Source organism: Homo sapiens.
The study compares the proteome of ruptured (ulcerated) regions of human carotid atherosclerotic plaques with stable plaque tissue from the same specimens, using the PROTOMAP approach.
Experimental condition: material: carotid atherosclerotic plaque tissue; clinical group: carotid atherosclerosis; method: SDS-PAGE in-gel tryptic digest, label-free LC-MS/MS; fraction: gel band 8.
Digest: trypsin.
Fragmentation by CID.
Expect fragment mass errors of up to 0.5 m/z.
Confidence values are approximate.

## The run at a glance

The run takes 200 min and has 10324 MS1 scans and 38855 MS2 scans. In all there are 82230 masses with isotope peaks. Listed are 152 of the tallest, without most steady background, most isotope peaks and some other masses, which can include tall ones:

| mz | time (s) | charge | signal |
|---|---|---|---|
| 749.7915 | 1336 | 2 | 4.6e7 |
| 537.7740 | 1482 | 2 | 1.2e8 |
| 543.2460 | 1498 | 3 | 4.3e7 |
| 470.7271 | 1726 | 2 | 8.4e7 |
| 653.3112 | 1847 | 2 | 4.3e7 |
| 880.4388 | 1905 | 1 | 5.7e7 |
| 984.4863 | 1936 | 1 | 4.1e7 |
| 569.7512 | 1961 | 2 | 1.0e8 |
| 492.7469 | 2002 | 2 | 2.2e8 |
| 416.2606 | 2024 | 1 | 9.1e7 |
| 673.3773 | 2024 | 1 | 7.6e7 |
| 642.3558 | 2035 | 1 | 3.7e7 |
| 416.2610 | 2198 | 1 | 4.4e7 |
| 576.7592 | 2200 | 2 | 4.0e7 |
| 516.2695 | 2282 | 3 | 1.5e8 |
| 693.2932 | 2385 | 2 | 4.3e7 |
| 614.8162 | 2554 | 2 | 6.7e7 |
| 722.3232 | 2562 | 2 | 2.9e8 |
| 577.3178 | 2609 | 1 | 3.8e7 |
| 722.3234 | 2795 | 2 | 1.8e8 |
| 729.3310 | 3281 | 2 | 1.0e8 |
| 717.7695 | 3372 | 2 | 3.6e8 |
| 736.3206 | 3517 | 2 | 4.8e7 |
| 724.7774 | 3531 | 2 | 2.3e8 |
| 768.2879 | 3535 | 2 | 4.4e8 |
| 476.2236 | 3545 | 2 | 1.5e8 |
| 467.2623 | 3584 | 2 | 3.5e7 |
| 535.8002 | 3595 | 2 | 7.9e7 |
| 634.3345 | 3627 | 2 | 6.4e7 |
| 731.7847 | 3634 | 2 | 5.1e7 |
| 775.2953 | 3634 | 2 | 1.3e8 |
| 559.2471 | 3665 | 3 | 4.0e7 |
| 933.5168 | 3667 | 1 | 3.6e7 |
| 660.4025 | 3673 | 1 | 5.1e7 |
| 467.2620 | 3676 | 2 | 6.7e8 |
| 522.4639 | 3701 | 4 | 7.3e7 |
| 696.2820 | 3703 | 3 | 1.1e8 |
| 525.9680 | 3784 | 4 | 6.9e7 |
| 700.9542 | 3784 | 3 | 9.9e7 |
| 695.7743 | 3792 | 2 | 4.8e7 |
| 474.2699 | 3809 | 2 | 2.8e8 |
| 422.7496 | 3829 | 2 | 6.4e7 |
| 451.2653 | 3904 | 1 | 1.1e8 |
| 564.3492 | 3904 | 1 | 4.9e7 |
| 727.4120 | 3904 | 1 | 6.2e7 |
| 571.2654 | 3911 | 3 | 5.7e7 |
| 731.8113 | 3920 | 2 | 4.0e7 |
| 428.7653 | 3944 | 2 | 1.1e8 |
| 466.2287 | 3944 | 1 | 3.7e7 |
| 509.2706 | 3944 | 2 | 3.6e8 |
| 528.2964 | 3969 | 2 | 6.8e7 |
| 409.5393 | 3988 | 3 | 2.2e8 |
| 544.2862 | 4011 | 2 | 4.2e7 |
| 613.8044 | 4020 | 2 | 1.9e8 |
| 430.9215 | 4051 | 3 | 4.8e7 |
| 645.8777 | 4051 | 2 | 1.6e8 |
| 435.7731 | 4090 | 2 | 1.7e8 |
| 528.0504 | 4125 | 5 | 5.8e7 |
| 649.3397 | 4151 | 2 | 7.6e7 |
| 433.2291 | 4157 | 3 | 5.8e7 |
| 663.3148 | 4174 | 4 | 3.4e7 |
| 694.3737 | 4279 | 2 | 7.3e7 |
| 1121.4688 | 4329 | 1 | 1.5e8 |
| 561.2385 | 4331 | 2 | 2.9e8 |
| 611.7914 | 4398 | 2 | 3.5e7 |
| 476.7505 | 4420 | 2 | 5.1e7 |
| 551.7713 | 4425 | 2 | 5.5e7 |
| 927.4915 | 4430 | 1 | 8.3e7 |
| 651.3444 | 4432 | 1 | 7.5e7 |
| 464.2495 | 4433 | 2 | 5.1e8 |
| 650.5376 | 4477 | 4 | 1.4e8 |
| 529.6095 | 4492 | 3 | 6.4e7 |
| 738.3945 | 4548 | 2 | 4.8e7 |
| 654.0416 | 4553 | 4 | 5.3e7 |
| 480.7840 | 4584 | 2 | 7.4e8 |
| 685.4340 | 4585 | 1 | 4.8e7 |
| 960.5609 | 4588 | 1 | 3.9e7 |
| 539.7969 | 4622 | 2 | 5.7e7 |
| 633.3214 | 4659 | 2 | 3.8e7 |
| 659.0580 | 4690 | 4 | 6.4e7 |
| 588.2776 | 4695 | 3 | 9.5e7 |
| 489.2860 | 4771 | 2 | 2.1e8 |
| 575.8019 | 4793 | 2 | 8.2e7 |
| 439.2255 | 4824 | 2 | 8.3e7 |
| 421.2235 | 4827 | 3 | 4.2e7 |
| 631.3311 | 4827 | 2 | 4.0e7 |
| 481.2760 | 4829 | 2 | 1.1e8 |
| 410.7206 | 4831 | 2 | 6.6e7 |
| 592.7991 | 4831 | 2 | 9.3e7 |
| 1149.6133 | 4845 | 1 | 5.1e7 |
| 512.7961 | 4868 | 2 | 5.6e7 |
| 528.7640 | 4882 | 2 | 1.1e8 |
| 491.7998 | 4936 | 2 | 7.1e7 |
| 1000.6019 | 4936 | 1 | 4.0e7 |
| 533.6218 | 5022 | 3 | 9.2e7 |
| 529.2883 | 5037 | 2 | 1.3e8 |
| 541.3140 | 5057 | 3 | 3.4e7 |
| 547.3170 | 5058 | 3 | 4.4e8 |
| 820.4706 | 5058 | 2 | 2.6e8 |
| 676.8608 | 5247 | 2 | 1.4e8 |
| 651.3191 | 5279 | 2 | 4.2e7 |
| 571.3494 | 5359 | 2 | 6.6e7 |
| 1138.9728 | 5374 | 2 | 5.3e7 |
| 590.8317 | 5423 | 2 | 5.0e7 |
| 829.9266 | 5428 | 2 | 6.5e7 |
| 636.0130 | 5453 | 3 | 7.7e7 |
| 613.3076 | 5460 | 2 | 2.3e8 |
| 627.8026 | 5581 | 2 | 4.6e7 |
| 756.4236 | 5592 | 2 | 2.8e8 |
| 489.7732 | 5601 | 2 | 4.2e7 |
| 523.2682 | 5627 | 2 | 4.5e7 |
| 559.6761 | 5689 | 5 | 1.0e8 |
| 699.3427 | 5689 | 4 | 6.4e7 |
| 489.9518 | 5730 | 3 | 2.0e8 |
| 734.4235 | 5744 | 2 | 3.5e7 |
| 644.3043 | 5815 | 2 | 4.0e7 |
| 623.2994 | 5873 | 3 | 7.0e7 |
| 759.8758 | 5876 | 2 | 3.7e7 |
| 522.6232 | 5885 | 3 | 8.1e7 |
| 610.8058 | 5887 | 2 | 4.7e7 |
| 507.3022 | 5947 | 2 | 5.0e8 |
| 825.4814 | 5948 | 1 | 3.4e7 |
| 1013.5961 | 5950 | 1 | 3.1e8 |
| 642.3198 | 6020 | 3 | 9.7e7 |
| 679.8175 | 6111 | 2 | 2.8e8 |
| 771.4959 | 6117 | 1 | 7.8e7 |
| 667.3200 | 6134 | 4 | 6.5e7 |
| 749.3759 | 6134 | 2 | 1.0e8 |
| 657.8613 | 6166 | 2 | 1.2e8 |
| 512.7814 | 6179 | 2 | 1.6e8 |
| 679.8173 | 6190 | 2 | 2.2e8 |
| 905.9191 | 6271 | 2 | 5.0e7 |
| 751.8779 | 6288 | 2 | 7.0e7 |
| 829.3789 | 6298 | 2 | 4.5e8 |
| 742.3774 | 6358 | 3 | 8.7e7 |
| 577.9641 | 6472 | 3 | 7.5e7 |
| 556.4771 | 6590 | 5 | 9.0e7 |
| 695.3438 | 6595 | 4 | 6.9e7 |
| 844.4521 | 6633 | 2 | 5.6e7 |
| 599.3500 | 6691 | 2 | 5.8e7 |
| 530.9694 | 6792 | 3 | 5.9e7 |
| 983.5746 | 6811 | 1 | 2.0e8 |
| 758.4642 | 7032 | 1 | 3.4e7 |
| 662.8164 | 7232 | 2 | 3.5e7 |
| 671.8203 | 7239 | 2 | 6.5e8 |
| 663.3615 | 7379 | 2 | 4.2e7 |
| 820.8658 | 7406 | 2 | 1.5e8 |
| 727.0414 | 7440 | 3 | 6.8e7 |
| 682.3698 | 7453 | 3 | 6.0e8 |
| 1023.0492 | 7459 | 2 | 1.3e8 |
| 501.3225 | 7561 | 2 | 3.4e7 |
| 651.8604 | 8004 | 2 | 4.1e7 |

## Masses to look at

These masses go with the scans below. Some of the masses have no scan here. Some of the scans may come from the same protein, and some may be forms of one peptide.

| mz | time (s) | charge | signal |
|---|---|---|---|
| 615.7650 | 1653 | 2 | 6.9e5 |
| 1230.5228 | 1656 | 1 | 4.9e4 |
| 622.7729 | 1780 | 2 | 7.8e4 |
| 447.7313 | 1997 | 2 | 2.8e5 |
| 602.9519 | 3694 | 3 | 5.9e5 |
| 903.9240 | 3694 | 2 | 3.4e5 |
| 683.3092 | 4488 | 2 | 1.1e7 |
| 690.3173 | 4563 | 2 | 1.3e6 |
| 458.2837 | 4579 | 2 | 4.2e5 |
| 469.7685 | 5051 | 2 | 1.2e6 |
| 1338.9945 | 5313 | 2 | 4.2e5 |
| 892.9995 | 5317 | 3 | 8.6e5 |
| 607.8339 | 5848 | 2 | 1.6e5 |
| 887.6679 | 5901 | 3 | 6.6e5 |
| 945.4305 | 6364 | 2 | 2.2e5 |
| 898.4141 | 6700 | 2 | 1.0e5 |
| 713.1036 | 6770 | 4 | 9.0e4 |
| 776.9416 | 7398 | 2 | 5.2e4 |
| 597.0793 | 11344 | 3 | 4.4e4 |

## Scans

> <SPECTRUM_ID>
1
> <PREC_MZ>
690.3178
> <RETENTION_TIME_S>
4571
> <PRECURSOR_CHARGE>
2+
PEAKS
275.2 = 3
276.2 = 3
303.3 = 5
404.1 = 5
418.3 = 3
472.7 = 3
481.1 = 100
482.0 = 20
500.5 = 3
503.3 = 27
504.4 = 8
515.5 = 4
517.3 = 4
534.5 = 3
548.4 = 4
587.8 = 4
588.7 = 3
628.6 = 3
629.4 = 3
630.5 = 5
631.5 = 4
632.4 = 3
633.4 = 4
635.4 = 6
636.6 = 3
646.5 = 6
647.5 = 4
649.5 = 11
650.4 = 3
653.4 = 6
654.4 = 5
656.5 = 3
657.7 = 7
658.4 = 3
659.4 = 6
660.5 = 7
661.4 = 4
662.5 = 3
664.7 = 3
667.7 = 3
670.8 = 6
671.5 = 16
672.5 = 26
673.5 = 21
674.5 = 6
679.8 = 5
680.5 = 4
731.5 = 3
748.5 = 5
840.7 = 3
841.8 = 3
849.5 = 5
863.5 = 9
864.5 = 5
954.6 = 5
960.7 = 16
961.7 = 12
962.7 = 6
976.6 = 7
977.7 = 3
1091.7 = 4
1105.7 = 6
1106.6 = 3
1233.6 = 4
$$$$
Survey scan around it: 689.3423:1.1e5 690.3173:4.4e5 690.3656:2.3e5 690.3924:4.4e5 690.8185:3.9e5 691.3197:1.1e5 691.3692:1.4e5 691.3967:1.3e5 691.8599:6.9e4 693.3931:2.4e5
Possible peptides:
1. NC(+57.02)ELDVTC(+71.04)NIK (uncertain)
Ions assigned:
548.4 y4
649.5 y5
748.5 y6
863.5 y7
976.6 y8
1105.7 y9
633.4 y10++
275.2 b2
517.3 b4
1233.6 b10
650.4 y5 13C
864.5 y7 13C
977.7 y8 13C
1106.6 y9 13C

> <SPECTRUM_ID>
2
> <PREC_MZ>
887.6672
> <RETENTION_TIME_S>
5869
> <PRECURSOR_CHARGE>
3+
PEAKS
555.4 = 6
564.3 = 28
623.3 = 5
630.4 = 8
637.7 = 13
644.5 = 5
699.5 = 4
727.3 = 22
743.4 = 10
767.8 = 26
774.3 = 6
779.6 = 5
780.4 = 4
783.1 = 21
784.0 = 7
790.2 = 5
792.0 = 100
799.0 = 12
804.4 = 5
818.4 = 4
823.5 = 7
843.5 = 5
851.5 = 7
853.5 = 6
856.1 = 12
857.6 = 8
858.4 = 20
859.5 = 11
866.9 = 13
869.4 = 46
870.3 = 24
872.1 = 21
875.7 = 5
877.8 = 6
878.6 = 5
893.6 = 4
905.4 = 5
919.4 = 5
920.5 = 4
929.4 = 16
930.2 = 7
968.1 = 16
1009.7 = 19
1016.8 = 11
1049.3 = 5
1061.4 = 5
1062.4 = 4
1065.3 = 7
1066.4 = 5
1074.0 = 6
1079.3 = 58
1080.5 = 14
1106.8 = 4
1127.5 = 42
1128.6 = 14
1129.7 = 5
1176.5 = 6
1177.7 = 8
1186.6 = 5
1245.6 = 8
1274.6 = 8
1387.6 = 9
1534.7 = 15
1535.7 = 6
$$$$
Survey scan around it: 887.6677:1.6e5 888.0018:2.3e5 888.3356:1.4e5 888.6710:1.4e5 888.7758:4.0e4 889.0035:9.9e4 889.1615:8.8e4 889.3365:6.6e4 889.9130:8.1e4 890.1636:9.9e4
Possible peptides: no confident match

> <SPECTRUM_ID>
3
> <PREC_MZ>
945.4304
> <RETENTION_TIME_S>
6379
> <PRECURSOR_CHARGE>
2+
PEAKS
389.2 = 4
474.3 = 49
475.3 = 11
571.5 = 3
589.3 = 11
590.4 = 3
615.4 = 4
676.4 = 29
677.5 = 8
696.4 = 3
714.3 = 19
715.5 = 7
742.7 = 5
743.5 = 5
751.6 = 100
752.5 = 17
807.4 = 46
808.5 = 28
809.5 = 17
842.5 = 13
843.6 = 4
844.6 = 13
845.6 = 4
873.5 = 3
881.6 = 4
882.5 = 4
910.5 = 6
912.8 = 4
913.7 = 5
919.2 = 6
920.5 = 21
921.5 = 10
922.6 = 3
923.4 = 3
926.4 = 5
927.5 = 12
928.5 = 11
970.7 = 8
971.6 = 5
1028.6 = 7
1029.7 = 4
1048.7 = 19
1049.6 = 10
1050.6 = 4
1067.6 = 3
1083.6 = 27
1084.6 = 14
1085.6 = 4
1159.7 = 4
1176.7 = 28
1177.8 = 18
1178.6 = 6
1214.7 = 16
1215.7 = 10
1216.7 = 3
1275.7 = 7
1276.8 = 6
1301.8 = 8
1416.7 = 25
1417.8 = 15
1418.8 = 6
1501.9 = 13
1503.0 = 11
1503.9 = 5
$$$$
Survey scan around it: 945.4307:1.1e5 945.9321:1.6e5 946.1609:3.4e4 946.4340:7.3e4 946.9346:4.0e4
Possible peptides:
1. AMADPEVQQIMSDPAMR (secure)
Ions assigned:
474.3 y4
589.3 y5
676.4 y6
807.4 y7
920.5 y8
1048.7 y9
1176.7 y10
1275.7 y11
1501.9 y13
751.6 y13++
844.6 y15++
389.2 b4
615.4 b6
714.3 b7
842.5 b8
1083.6 b10
1214.7 b11
1301.8 b12
1416.7 b13
696.4 b7-H2O
475.3 y4 13C
590.4 y5 13C
677.5 y6 13C
715.5 b7 13C
808.5 y7 13C
843.6 b8 13C
921.5 y8 13C
1049.6 y9 13C
1084.6 b10 13C
1177.8 y10 13C
1215.7 b11 13C
1276.8 y11 13C
1417.8 b13 13C
1503.0 y13 13C

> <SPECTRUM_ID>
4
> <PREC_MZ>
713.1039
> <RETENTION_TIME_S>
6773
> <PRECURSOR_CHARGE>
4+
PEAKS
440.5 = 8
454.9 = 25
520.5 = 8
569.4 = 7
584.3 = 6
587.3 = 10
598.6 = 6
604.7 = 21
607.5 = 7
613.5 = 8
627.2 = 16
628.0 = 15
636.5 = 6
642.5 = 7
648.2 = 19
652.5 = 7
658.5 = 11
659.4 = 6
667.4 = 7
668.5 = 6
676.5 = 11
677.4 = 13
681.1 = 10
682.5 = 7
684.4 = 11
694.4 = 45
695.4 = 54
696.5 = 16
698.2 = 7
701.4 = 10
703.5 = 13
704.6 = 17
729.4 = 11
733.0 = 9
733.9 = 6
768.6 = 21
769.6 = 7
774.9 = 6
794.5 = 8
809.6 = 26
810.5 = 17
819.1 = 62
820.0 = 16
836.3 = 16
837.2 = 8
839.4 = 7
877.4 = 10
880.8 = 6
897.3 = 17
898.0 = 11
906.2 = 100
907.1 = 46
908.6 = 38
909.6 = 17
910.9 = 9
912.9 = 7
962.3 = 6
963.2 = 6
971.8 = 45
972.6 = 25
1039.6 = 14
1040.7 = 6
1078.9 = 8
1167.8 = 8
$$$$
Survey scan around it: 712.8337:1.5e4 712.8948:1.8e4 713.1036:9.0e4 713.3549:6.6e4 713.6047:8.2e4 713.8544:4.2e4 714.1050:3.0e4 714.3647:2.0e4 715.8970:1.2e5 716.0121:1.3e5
Possible peptides:
1. NVTHGVSN(+0.98)SAAKFAGTLSDGLGKTMDNR (outside chance)
2. N(+0.98)VTHGVSNSAAKFAGTLSDGLGKTMDNR (outside chance)
Localization is not certain.
Ions assigned for the first candidate:
636.5 y5
704.6 y13++
733.0 y14++
768.6 y15++
906.2 y17++
604.7 y17+++
695.4 b7
1039.6 b11
520.5 b11++
1167.8 b12
584.3 b12++
684.4 b14-H2O++
667.4 a7
677.4 b7-H2O or b21+++
897.3 b9 or y17-H2O++
696.5 b7 13C
1040.7 b11 13C

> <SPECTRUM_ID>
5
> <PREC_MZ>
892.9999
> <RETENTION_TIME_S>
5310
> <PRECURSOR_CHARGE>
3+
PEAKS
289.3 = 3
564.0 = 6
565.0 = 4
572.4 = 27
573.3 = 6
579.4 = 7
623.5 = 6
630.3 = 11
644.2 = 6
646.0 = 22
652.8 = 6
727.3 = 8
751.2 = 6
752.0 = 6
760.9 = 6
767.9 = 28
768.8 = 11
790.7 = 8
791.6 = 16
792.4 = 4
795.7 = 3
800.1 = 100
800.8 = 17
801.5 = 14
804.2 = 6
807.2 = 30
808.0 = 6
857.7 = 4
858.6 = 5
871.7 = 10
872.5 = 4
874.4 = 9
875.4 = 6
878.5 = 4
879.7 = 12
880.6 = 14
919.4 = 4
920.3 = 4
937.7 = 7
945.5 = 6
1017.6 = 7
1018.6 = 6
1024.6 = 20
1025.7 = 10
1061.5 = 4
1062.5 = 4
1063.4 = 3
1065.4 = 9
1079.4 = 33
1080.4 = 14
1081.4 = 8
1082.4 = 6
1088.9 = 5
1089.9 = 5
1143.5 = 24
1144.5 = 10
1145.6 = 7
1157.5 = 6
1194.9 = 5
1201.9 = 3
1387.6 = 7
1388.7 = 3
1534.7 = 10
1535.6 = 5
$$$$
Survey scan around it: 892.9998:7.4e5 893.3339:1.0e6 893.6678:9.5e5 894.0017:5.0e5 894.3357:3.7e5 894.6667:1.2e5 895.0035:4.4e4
Possible peptides: unassigned

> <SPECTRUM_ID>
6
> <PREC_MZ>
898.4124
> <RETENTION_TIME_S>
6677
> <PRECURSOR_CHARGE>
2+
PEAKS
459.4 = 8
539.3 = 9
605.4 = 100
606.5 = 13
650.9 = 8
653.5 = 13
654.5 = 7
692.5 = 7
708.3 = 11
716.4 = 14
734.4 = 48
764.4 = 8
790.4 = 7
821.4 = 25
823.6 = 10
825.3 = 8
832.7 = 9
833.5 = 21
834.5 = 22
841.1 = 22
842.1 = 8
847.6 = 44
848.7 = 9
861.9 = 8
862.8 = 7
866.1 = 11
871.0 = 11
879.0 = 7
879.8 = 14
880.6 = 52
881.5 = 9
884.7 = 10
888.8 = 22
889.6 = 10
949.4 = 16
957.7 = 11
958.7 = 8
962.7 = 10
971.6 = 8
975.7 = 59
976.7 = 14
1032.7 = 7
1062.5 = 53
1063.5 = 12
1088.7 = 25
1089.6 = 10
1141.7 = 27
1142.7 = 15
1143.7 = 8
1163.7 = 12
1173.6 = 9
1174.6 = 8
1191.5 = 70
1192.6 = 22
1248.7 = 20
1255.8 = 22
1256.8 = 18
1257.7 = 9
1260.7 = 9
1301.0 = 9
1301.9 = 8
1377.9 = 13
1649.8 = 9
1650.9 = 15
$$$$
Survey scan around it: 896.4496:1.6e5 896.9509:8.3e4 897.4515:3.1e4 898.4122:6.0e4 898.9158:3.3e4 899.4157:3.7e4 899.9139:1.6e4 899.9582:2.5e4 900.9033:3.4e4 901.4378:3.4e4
Possible peptides: no confident match

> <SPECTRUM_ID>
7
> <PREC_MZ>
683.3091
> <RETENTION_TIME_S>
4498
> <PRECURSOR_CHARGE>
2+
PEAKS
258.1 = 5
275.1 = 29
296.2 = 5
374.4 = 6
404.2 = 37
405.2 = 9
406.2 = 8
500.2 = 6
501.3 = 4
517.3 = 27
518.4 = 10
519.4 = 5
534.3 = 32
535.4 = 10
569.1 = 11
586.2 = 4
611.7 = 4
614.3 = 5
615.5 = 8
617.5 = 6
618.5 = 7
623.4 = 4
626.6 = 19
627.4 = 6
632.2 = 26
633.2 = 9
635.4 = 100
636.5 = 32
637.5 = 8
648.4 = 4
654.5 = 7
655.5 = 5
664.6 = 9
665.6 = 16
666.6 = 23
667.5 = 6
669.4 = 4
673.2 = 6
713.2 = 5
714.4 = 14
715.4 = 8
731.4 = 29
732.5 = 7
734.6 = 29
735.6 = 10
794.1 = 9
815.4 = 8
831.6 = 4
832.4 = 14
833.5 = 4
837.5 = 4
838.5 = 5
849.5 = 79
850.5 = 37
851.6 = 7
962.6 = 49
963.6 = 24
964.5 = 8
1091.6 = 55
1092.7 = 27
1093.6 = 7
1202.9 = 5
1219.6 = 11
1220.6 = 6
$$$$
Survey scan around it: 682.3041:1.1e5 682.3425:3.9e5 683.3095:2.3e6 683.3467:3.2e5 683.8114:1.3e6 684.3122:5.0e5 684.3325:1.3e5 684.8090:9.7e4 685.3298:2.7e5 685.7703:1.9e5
Possible peptides:
1. NC(+57.02)ELDVTC(+57.02)NIK (secure)
Ions assigned:
374.4 y3
534.3 y4
635.4 y5
734.6 y6
849.5 y7
962.6 y8
1091.6 y9
626.6 y10++
275.1 b2
404.2 b3
517.3 b4
632.2 b5
731.4 b6
832.4 b7
1219.6 b10
258.1 b2-NH3
500.2 b4-NH3
614.3 b5-H2O
714.4 b6-NH3
815.4 b7-NH3
405.2 b3 13C
518.4 b4 13C
535.4 y4 13C
633.2 b5 13C
636.5 y5 13C
715.4 b6-NH3 13C
732.5 b6 13C
735.6 y6 13C
833.5 b7 13C
850.5 y7 13C
963.6 y8 13C
1092.7 y9 13C
1220.6 b10 13C

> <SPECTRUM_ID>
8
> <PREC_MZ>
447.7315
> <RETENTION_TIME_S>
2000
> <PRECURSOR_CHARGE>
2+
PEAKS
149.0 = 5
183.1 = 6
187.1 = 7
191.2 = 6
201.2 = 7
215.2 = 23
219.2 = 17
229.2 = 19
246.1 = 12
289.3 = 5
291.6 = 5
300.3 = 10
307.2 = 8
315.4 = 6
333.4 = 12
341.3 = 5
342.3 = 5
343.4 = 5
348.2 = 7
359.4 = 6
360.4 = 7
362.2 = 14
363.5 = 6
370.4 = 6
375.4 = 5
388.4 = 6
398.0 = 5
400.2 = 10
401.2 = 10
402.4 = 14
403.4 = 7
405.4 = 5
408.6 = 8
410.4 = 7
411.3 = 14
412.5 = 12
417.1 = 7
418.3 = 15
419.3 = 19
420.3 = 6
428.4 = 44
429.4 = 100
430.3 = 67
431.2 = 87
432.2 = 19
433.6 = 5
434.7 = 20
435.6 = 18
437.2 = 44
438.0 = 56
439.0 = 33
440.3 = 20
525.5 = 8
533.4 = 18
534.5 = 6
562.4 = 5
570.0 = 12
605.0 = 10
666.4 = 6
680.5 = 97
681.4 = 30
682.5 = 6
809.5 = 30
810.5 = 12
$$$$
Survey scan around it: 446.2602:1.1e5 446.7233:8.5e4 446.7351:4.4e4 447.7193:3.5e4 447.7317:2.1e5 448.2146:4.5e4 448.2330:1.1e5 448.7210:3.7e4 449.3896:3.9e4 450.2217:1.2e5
Possible peptides:
1. VDFVTADK (secure)
Ions assigned:
333.4 y3
533.4 y5
680.5 y6
215.2 b2
362.2 b3
562.4 b5
187.1 a2
681.4 y6 13C

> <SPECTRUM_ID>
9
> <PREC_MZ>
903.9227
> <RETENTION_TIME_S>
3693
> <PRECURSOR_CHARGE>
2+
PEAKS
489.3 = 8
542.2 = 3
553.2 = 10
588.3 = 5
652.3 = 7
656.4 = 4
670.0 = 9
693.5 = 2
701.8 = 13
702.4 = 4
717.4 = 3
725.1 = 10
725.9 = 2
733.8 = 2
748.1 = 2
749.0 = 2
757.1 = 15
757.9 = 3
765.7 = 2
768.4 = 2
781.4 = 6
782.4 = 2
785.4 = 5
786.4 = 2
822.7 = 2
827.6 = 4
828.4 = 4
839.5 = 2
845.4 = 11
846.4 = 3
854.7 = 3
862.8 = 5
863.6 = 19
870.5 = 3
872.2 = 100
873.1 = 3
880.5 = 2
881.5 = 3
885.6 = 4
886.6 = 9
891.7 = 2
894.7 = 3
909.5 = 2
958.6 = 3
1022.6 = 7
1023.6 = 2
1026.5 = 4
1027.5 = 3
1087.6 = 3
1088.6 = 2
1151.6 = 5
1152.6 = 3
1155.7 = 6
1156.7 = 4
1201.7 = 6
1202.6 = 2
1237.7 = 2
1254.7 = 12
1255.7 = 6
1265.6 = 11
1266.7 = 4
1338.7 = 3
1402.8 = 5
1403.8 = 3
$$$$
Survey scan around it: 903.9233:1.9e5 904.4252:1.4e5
Possible peptides:
1. YLQHNEIQEVGSSM(+15.99)R (secure)
Ions assigned:
553.2 y5
652.3 y6
781.4 y7
1022.6 y9
1151.6 y10
1265.6 y11
1402.8 y12
701.8 y12++
542.2 b4
656.4 b5
785.4 b6
1026.5 b8
1155.7 b9
1254.7 b10
757.1 y13-H2O++
768.4 b6-NH3
880.5 b7-H2O
881.5 b7-NH3
1237.7 b10-NH3
870.5 a7
782.4 y7 13C
786.4 b6 13C
1023.6 y9 13C
1027.5 b8 13C
1152.6 y10 13C
1156.7 b9 13C
1255.7 b10 13C
1266.7 y11 13C
1403.8 y12 13C

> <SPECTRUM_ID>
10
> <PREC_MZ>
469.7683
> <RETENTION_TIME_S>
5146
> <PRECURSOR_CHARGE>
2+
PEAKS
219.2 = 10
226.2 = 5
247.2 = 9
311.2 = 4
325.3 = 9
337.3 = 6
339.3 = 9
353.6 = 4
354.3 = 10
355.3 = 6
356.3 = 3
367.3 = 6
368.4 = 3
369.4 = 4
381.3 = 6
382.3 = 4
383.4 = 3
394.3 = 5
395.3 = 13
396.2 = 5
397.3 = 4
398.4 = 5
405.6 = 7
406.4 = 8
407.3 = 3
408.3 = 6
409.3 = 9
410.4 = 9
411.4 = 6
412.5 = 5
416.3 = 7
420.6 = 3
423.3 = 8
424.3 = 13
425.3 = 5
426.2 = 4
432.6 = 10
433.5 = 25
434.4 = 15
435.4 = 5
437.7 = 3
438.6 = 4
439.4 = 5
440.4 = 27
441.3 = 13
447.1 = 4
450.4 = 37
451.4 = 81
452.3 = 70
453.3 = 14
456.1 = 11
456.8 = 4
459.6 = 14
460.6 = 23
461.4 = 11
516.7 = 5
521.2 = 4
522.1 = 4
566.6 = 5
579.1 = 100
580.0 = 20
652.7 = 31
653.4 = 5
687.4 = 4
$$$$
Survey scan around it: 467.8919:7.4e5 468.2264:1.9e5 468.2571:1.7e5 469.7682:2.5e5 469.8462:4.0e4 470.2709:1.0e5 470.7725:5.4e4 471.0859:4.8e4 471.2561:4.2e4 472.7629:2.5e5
Possible peptides:
1. KPKPEDPK (uncertain)
Ions assigned:
354.3 b3
451.4 b4
337.3 b3-NH3
460.6 precursor-H2O++

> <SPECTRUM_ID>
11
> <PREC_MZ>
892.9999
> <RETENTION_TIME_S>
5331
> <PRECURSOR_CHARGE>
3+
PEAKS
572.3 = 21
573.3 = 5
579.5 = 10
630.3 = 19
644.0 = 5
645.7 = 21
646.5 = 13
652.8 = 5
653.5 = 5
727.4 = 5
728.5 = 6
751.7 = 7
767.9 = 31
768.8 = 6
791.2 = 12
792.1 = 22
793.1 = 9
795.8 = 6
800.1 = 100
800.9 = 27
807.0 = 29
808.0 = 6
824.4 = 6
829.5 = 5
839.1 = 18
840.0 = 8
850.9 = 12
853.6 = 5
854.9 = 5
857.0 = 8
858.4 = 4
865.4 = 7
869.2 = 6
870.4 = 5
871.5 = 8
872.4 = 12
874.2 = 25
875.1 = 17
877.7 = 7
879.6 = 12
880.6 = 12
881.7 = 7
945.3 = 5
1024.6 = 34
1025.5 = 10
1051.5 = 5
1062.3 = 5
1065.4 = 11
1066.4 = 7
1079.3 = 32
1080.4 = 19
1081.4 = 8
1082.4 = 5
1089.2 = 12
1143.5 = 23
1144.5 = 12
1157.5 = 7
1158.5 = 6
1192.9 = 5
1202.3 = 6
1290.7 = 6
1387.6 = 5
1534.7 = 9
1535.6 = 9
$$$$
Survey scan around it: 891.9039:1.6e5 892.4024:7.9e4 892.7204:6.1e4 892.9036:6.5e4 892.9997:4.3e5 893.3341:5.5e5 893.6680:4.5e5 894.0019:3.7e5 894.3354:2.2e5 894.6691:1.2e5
Possible peptides: not identified

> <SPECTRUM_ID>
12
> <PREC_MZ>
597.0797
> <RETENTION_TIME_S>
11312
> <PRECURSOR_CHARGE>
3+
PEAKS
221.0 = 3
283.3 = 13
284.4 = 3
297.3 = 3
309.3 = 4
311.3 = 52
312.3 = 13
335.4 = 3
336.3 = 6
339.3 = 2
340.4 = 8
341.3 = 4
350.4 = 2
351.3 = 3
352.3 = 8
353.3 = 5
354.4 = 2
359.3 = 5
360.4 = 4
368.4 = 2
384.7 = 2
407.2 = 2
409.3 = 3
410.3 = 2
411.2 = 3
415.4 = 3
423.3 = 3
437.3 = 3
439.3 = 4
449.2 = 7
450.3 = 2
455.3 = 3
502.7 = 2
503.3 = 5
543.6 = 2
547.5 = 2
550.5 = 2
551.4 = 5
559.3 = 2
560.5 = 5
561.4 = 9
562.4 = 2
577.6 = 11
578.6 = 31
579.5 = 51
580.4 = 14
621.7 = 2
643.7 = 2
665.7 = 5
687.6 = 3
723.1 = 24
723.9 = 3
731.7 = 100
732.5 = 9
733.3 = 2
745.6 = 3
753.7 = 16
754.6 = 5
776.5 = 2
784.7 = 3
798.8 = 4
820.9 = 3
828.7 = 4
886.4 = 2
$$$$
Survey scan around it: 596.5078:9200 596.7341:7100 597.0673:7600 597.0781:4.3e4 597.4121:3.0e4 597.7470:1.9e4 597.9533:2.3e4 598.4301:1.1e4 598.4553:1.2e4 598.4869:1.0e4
Possible peptides: unknown

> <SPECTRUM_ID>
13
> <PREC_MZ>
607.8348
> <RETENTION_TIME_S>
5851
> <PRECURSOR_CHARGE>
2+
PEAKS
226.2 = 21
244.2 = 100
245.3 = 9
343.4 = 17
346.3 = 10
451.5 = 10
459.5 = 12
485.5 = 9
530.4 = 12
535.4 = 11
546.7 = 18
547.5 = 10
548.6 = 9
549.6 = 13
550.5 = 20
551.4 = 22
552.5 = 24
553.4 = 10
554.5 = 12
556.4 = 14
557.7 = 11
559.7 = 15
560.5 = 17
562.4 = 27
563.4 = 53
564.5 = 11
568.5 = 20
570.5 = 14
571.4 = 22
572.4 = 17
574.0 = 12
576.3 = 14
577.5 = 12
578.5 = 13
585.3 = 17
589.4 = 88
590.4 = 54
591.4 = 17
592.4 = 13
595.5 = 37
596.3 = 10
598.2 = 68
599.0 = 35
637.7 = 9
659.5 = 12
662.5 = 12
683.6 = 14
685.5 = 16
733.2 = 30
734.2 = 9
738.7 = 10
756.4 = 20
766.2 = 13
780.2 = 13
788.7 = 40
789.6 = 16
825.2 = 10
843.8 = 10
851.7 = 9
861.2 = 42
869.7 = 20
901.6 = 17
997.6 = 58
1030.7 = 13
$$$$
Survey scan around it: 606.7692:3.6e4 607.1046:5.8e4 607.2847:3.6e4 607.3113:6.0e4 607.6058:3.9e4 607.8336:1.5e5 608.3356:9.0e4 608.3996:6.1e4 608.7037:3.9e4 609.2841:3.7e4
Possible peptides:
1. LAELEEALQKA (secure)
Ions assigned:
346.3 y3
459.5 y4
530.4 y5
659.5 y6
788.7 y7
901.6 y8
451.5 y8++
1030.7 y9
551.4 y10++
556.4 b5
685.5 b6
756.4 b7
869.7 b8
997.6 b9
563.4 b10++
789.6 y7 13C

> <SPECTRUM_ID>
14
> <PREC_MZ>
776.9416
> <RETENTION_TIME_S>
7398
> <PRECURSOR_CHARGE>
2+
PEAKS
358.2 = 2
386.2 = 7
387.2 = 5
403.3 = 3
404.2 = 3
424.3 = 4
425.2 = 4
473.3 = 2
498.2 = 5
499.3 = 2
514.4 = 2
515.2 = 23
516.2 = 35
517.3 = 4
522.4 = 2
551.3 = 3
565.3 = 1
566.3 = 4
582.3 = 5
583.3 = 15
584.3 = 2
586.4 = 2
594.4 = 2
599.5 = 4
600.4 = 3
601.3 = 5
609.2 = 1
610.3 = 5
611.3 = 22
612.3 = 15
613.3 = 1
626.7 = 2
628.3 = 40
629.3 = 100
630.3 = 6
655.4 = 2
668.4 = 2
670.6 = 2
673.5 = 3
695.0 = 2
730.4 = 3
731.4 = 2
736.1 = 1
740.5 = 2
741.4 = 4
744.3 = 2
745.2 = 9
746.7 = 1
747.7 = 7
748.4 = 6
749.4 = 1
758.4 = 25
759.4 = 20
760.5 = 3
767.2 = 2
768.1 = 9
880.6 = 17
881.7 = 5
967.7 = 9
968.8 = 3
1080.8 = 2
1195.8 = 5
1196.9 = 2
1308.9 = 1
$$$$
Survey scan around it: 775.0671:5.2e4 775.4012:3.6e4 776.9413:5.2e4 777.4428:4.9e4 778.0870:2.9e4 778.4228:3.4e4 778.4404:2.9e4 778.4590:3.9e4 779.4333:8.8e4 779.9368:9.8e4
Possible peptides:
1. M(+15.99)PLDLSPLATPIIR (probable)
Ions assigned:
498.2 y4
599.5 y5
880.6 y8
967.7 y9
1080.8 y10
1195.8 y11
358.2 b3
673.5 b6
582.3 y5-NH3
768.1 precursor-H2O++
499.3 y4 13C
881.7 y8 13C
968.8 y9 13C
1196.9 y11 13C

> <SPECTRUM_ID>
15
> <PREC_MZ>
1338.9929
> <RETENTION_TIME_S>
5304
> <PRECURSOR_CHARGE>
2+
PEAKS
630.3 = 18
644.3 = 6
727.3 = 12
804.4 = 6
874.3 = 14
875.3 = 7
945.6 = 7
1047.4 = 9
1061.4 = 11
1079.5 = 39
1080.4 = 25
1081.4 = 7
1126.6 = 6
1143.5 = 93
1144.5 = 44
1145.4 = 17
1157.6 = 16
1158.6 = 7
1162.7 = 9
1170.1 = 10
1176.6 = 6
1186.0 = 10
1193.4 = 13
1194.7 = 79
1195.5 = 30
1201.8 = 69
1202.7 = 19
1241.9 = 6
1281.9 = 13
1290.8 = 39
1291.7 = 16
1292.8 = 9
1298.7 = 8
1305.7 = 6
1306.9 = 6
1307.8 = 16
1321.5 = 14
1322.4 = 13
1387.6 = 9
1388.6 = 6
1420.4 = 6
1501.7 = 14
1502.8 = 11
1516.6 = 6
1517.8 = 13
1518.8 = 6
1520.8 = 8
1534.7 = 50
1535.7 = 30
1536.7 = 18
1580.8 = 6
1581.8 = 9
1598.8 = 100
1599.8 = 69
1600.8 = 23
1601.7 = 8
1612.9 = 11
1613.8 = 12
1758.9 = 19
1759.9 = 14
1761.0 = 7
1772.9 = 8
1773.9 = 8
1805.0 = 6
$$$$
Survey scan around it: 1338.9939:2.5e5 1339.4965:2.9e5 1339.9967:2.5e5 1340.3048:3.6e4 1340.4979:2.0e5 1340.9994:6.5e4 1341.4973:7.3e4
Possible peptides: unassigned

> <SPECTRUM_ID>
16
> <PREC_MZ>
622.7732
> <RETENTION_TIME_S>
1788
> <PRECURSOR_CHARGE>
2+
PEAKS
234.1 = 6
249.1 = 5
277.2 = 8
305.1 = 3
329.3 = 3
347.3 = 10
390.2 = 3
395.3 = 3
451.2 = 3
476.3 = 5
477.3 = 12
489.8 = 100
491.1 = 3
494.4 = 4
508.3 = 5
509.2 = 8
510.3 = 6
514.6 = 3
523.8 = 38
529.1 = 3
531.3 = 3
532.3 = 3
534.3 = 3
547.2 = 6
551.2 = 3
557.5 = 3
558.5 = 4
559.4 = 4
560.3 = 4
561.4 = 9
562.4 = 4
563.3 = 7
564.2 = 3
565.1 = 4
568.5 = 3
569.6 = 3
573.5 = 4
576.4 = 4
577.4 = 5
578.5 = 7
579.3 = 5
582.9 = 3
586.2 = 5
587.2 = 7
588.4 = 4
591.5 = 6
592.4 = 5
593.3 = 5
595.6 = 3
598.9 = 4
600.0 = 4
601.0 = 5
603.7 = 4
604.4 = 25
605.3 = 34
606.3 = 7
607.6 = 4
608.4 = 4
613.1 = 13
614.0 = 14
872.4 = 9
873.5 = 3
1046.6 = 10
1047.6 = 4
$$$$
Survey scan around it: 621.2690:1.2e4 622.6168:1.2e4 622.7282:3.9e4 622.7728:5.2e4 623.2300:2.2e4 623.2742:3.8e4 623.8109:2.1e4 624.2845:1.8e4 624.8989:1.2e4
Possible peptides: unidentified

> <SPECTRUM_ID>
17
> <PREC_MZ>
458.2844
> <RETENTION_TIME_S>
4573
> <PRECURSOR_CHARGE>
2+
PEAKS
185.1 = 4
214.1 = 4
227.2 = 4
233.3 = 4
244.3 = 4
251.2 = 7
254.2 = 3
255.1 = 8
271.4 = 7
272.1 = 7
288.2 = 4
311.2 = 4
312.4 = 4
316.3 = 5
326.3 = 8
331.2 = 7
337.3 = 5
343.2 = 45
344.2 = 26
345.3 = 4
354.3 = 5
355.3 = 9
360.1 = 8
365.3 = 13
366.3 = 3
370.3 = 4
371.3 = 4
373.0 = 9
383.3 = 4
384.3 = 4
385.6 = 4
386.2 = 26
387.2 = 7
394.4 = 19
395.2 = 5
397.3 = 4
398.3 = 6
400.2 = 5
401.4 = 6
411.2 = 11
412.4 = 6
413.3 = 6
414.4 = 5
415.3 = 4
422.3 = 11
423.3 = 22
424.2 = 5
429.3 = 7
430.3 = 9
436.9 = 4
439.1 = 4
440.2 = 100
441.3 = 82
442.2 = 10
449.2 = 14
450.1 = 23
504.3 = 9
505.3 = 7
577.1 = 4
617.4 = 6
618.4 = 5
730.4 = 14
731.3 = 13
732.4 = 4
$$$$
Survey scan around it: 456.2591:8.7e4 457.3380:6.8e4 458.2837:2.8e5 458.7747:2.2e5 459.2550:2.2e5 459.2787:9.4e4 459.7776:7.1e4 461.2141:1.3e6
Possible peptides:
1. LALSTAIAR (uncertain)
Ions assigned:
430.3 y4
185.1 b2
449.2 precursor-H2O++

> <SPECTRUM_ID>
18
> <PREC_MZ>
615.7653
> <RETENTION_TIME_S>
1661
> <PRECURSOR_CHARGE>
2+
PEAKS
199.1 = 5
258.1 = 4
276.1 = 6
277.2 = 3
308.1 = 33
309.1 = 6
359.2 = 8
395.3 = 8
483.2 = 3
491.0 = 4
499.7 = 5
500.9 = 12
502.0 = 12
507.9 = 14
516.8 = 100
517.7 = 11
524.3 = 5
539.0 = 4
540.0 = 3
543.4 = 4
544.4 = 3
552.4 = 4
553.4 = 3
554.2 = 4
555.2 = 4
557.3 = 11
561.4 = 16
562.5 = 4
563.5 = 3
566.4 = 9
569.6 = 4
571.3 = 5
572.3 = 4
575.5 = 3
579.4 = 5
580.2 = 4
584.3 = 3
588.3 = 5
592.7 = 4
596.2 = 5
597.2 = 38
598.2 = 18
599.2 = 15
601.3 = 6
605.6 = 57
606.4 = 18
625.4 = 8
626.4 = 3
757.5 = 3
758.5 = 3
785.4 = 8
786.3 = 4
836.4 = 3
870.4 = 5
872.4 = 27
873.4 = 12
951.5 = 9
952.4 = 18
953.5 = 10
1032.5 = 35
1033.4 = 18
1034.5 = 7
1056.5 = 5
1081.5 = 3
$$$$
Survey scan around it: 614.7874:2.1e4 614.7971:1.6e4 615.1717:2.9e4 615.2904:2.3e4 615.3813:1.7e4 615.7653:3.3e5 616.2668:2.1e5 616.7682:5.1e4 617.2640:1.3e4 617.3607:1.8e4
Possible peptides:
1. VVC(+57.02)SC(+57.02)TEGYR (secure)
Ions assigned:
395.3 y3
524.3 y4
625.4 y5
785.4 y6
872.4 y7
1032.5 y8
516.8 y8++
566.4 y9++
199.1 b2
359.2 b3
836.4 b7
1056.5 b9
507.9 y8-H2O++
557.3 y9-H2O++
588.3 b5-H2O
626.4 y5 13C
786.3 y6 13C
873.4 y7 13C
1033.4 y8 13C

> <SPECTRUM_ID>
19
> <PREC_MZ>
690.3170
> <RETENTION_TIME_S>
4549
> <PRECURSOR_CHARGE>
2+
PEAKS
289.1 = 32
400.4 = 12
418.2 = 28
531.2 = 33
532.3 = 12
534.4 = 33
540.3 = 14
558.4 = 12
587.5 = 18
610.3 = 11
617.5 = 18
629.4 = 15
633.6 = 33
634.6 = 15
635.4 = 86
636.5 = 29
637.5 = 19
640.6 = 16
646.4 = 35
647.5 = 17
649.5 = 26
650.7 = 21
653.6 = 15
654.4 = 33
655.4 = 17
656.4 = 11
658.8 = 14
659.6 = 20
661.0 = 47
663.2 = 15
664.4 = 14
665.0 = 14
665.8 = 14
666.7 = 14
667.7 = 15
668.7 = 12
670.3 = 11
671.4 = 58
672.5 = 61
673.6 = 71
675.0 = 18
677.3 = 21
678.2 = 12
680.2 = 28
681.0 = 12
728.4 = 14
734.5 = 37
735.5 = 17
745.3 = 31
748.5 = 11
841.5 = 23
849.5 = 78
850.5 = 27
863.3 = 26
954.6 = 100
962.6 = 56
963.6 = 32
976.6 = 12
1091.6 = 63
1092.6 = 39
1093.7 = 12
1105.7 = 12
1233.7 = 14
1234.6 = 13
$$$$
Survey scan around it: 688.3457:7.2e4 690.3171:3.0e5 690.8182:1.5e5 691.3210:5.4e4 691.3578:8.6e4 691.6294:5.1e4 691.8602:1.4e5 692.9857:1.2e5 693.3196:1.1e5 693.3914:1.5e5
Relative to scan 7, this peptide measures about 14.02 Da heavier. The peaks in common include scan 7's y4, y5, y6, y7, y8 and y9. Shifted by that mass: that scan's b2 to 289.1, b3 to 418.2, b4 to 531.2, b5 to 646.4, b6 to 745.3.
Possible peptides:
1. NC(+71.04)ELDVTC(+57.02)NIK (probable)
Ions assigned:
534.4 y4
635.4 y5
734.5 y6
849.5 y7
962.6 y8
1091.6 y9
633.6 y10++
289.1 b2
418.2 b3
531.2 b4
646.4 b5
745.3 b6
1233.7 b10
629.4 b5-NH3
728.4 b6-NH3
532.3 b4 13C
636.5 y5 13C
647.5 b5 13C
735.5 y6 13C
850.5 y7 13C
963.6 y8 13C
1092.6 y9 13C
1234.6 b10 13C

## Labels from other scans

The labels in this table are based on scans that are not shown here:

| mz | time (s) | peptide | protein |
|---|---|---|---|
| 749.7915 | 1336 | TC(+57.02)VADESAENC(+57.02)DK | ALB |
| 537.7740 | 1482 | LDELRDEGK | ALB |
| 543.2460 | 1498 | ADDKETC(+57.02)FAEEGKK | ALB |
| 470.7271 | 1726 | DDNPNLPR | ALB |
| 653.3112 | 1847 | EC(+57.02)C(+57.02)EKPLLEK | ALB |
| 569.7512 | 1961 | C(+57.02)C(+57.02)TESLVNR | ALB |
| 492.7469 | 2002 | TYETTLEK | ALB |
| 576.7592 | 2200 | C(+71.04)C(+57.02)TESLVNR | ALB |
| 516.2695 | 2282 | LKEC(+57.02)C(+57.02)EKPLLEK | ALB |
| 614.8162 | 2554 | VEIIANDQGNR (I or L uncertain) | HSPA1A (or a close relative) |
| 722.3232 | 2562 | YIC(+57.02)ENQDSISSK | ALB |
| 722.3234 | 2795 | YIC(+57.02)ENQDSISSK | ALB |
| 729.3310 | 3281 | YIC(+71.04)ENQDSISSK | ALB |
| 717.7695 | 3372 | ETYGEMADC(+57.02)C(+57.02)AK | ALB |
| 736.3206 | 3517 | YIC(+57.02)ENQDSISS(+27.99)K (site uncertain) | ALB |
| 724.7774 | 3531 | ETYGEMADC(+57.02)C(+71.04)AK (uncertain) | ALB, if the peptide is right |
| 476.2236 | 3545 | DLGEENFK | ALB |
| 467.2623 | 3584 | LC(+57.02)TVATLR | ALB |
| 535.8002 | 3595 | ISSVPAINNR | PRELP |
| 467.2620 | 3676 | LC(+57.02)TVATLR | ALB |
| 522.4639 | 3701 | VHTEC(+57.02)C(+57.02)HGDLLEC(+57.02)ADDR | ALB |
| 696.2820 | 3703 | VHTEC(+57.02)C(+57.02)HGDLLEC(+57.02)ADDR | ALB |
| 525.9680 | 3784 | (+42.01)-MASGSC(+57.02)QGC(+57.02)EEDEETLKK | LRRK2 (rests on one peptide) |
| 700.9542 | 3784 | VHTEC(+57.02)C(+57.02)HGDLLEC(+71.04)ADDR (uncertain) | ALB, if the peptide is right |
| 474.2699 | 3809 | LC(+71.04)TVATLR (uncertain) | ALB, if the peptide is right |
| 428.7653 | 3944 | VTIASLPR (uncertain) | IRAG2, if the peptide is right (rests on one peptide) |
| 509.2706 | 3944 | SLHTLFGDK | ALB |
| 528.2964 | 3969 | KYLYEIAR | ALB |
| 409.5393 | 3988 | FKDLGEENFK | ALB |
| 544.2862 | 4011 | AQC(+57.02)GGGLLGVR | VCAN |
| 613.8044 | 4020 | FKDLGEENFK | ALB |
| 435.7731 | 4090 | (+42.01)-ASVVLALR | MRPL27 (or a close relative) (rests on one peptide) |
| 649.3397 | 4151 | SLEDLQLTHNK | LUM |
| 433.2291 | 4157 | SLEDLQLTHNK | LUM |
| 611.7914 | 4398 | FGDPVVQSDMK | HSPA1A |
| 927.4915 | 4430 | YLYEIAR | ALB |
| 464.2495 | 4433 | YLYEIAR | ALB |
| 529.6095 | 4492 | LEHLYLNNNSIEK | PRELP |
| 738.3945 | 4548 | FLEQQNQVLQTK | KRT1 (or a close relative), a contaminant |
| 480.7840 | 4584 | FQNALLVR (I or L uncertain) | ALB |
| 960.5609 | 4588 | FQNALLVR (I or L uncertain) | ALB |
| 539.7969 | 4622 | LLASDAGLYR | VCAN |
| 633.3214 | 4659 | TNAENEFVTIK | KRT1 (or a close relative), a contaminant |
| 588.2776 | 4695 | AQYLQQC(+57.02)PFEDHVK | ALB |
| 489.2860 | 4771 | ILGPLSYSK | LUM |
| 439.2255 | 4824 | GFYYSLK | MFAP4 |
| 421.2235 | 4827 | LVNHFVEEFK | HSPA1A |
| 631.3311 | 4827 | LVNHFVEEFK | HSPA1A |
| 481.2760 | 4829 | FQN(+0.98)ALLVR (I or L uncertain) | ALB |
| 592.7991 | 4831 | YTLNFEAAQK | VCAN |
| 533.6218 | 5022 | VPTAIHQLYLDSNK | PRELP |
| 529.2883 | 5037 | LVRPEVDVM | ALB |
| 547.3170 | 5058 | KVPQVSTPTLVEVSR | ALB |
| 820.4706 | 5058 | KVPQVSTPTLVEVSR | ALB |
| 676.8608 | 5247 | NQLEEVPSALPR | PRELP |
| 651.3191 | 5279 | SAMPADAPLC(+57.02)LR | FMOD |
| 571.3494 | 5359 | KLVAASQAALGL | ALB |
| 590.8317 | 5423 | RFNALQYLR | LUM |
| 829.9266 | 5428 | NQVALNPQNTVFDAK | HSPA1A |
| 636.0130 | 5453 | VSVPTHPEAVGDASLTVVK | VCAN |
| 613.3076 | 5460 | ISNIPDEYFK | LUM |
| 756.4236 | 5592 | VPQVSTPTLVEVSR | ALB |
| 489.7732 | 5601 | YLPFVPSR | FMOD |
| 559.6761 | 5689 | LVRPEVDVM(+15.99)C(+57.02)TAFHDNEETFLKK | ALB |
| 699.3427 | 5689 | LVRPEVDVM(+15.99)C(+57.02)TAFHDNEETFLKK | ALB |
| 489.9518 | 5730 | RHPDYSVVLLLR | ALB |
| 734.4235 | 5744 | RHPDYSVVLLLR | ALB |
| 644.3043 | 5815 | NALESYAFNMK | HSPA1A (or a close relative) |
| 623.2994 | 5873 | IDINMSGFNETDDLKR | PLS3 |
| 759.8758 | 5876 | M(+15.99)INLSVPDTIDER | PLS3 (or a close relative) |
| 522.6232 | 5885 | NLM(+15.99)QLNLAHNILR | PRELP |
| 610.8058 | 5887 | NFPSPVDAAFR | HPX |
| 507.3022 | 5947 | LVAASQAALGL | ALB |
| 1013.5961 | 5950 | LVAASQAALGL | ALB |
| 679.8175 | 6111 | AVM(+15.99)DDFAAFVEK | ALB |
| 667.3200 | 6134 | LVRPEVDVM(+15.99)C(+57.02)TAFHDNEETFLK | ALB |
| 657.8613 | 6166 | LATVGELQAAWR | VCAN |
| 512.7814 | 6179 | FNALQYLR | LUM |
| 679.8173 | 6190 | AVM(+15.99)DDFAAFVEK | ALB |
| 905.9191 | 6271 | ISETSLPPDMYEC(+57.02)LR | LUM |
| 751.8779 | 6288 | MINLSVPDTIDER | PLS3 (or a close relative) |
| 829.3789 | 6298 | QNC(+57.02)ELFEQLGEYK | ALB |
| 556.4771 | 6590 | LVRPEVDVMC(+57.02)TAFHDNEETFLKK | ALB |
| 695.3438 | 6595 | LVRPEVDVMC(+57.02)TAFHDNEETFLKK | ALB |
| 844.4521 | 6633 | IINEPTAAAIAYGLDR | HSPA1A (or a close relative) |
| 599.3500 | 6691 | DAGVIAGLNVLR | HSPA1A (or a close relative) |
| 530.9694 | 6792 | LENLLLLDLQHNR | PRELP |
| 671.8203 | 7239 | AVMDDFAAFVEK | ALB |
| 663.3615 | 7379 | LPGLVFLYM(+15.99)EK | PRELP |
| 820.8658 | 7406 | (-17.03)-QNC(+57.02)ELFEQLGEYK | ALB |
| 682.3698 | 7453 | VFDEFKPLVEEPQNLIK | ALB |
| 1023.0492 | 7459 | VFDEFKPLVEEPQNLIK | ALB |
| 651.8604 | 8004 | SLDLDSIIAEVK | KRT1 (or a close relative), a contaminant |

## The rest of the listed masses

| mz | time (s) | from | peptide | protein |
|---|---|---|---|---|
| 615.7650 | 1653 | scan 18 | VVC(+57.02)SC(+57.02)TEGYR | F9 |
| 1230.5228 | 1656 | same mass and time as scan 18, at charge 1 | VVC(+57.02)SC(+57.02)TEGYR | F9 |
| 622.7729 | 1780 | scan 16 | unknown | - |
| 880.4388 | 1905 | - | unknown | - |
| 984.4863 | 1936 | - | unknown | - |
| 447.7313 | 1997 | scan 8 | VDFVTADK | PGK1 |
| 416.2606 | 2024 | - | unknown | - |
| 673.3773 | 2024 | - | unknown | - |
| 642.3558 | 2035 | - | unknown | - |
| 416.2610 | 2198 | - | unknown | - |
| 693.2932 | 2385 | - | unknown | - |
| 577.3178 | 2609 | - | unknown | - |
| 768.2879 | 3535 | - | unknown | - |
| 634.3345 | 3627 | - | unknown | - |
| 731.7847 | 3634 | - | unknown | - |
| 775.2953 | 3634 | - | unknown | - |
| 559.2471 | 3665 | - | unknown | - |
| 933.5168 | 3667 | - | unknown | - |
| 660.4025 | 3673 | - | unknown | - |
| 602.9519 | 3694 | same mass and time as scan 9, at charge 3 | YLQHNEIQEVGSSM(+15.99)R | FMOD |
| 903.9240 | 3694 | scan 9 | YLQHNEIQEVGSSM(+15.99)R | FMOD |
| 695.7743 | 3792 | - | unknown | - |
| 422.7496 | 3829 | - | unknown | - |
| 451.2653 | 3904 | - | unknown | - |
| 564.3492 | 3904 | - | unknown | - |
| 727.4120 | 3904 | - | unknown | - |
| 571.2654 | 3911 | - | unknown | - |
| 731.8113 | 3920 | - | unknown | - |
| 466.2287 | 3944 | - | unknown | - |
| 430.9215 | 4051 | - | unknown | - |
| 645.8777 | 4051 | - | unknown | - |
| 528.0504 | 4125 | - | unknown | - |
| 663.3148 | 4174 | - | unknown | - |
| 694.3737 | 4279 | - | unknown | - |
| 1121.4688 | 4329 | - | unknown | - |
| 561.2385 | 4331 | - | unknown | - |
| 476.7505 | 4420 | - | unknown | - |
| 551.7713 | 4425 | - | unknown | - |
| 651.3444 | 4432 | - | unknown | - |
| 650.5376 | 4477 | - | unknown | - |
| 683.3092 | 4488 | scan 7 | NC(+57.02)ELDVTC(+57.02)NIK | F9 |
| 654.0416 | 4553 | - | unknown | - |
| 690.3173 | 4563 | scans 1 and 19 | NC(+71.04)ELDVTC(+57.02)NIK | F9 |
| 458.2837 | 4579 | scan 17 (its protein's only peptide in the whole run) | LALSTAIAR (uncertain) | SLC16A4, if the peptide is right (rests on one peptide) |
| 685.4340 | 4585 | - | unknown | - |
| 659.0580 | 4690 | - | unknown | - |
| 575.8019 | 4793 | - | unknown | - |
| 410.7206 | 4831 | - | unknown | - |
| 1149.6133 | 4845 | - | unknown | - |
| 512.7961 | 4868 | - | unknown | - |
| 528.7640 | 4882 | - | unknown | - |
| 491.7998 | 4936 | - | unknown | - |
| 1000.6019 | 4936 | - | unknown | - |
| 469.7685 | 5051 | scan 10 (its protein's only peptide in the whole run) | KPKPEDPK (uncertain) | KDM4B, if the peptide is right (rests on one peptide) |
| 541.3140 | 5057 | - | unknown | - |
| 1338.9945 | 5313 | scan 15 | unknown | - |
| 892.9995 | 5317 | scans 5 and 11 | unknown | - |
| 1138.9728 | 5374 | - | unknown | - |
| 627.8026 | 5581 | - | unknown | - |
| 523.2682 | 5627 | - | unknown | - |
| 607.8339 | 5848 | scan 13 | LAELEEALQKA | KRT5 (or a close relative), a contaminant |
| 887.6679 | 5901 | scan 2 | unknown | - |
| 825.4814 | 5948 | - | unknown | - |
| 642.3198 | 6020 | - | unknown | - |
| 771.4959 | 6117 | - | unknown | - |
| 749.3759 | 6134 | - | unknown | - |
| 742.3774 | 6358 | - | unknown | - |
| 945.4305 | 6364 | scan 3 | AMADPEVQQIMSDPAMR | STIP1 |
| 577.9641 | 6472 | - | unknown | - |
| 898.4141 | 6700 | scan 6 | unknown | - |
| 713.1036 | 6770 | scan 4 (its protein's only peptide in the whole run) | NVTHGVSN(+0.98)SAAKFAGTLSDGLGKTMDNR (only a guess) | VPS13D, if the peptide is right (rests on one peptide) |
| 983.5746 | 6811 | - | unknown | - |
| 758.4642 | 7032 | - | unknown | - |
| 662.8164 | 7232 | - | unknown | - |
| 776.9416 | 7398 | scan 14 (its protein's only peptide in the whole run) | M(+15.99)PLDLSPLATPIIR | ATF2 (rests on one peptide) |
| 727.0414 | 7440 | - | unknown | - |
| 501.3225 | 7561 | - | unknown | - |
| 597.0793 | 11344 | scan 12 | unknown | - |

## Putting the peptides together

- Scans 7, 18 and 19: 2 peptides of Coagulation factor IX (F9, P00740). These scans cover residues 127-137 and 153-162 of its 461 residues. Scan 1 may belong here too.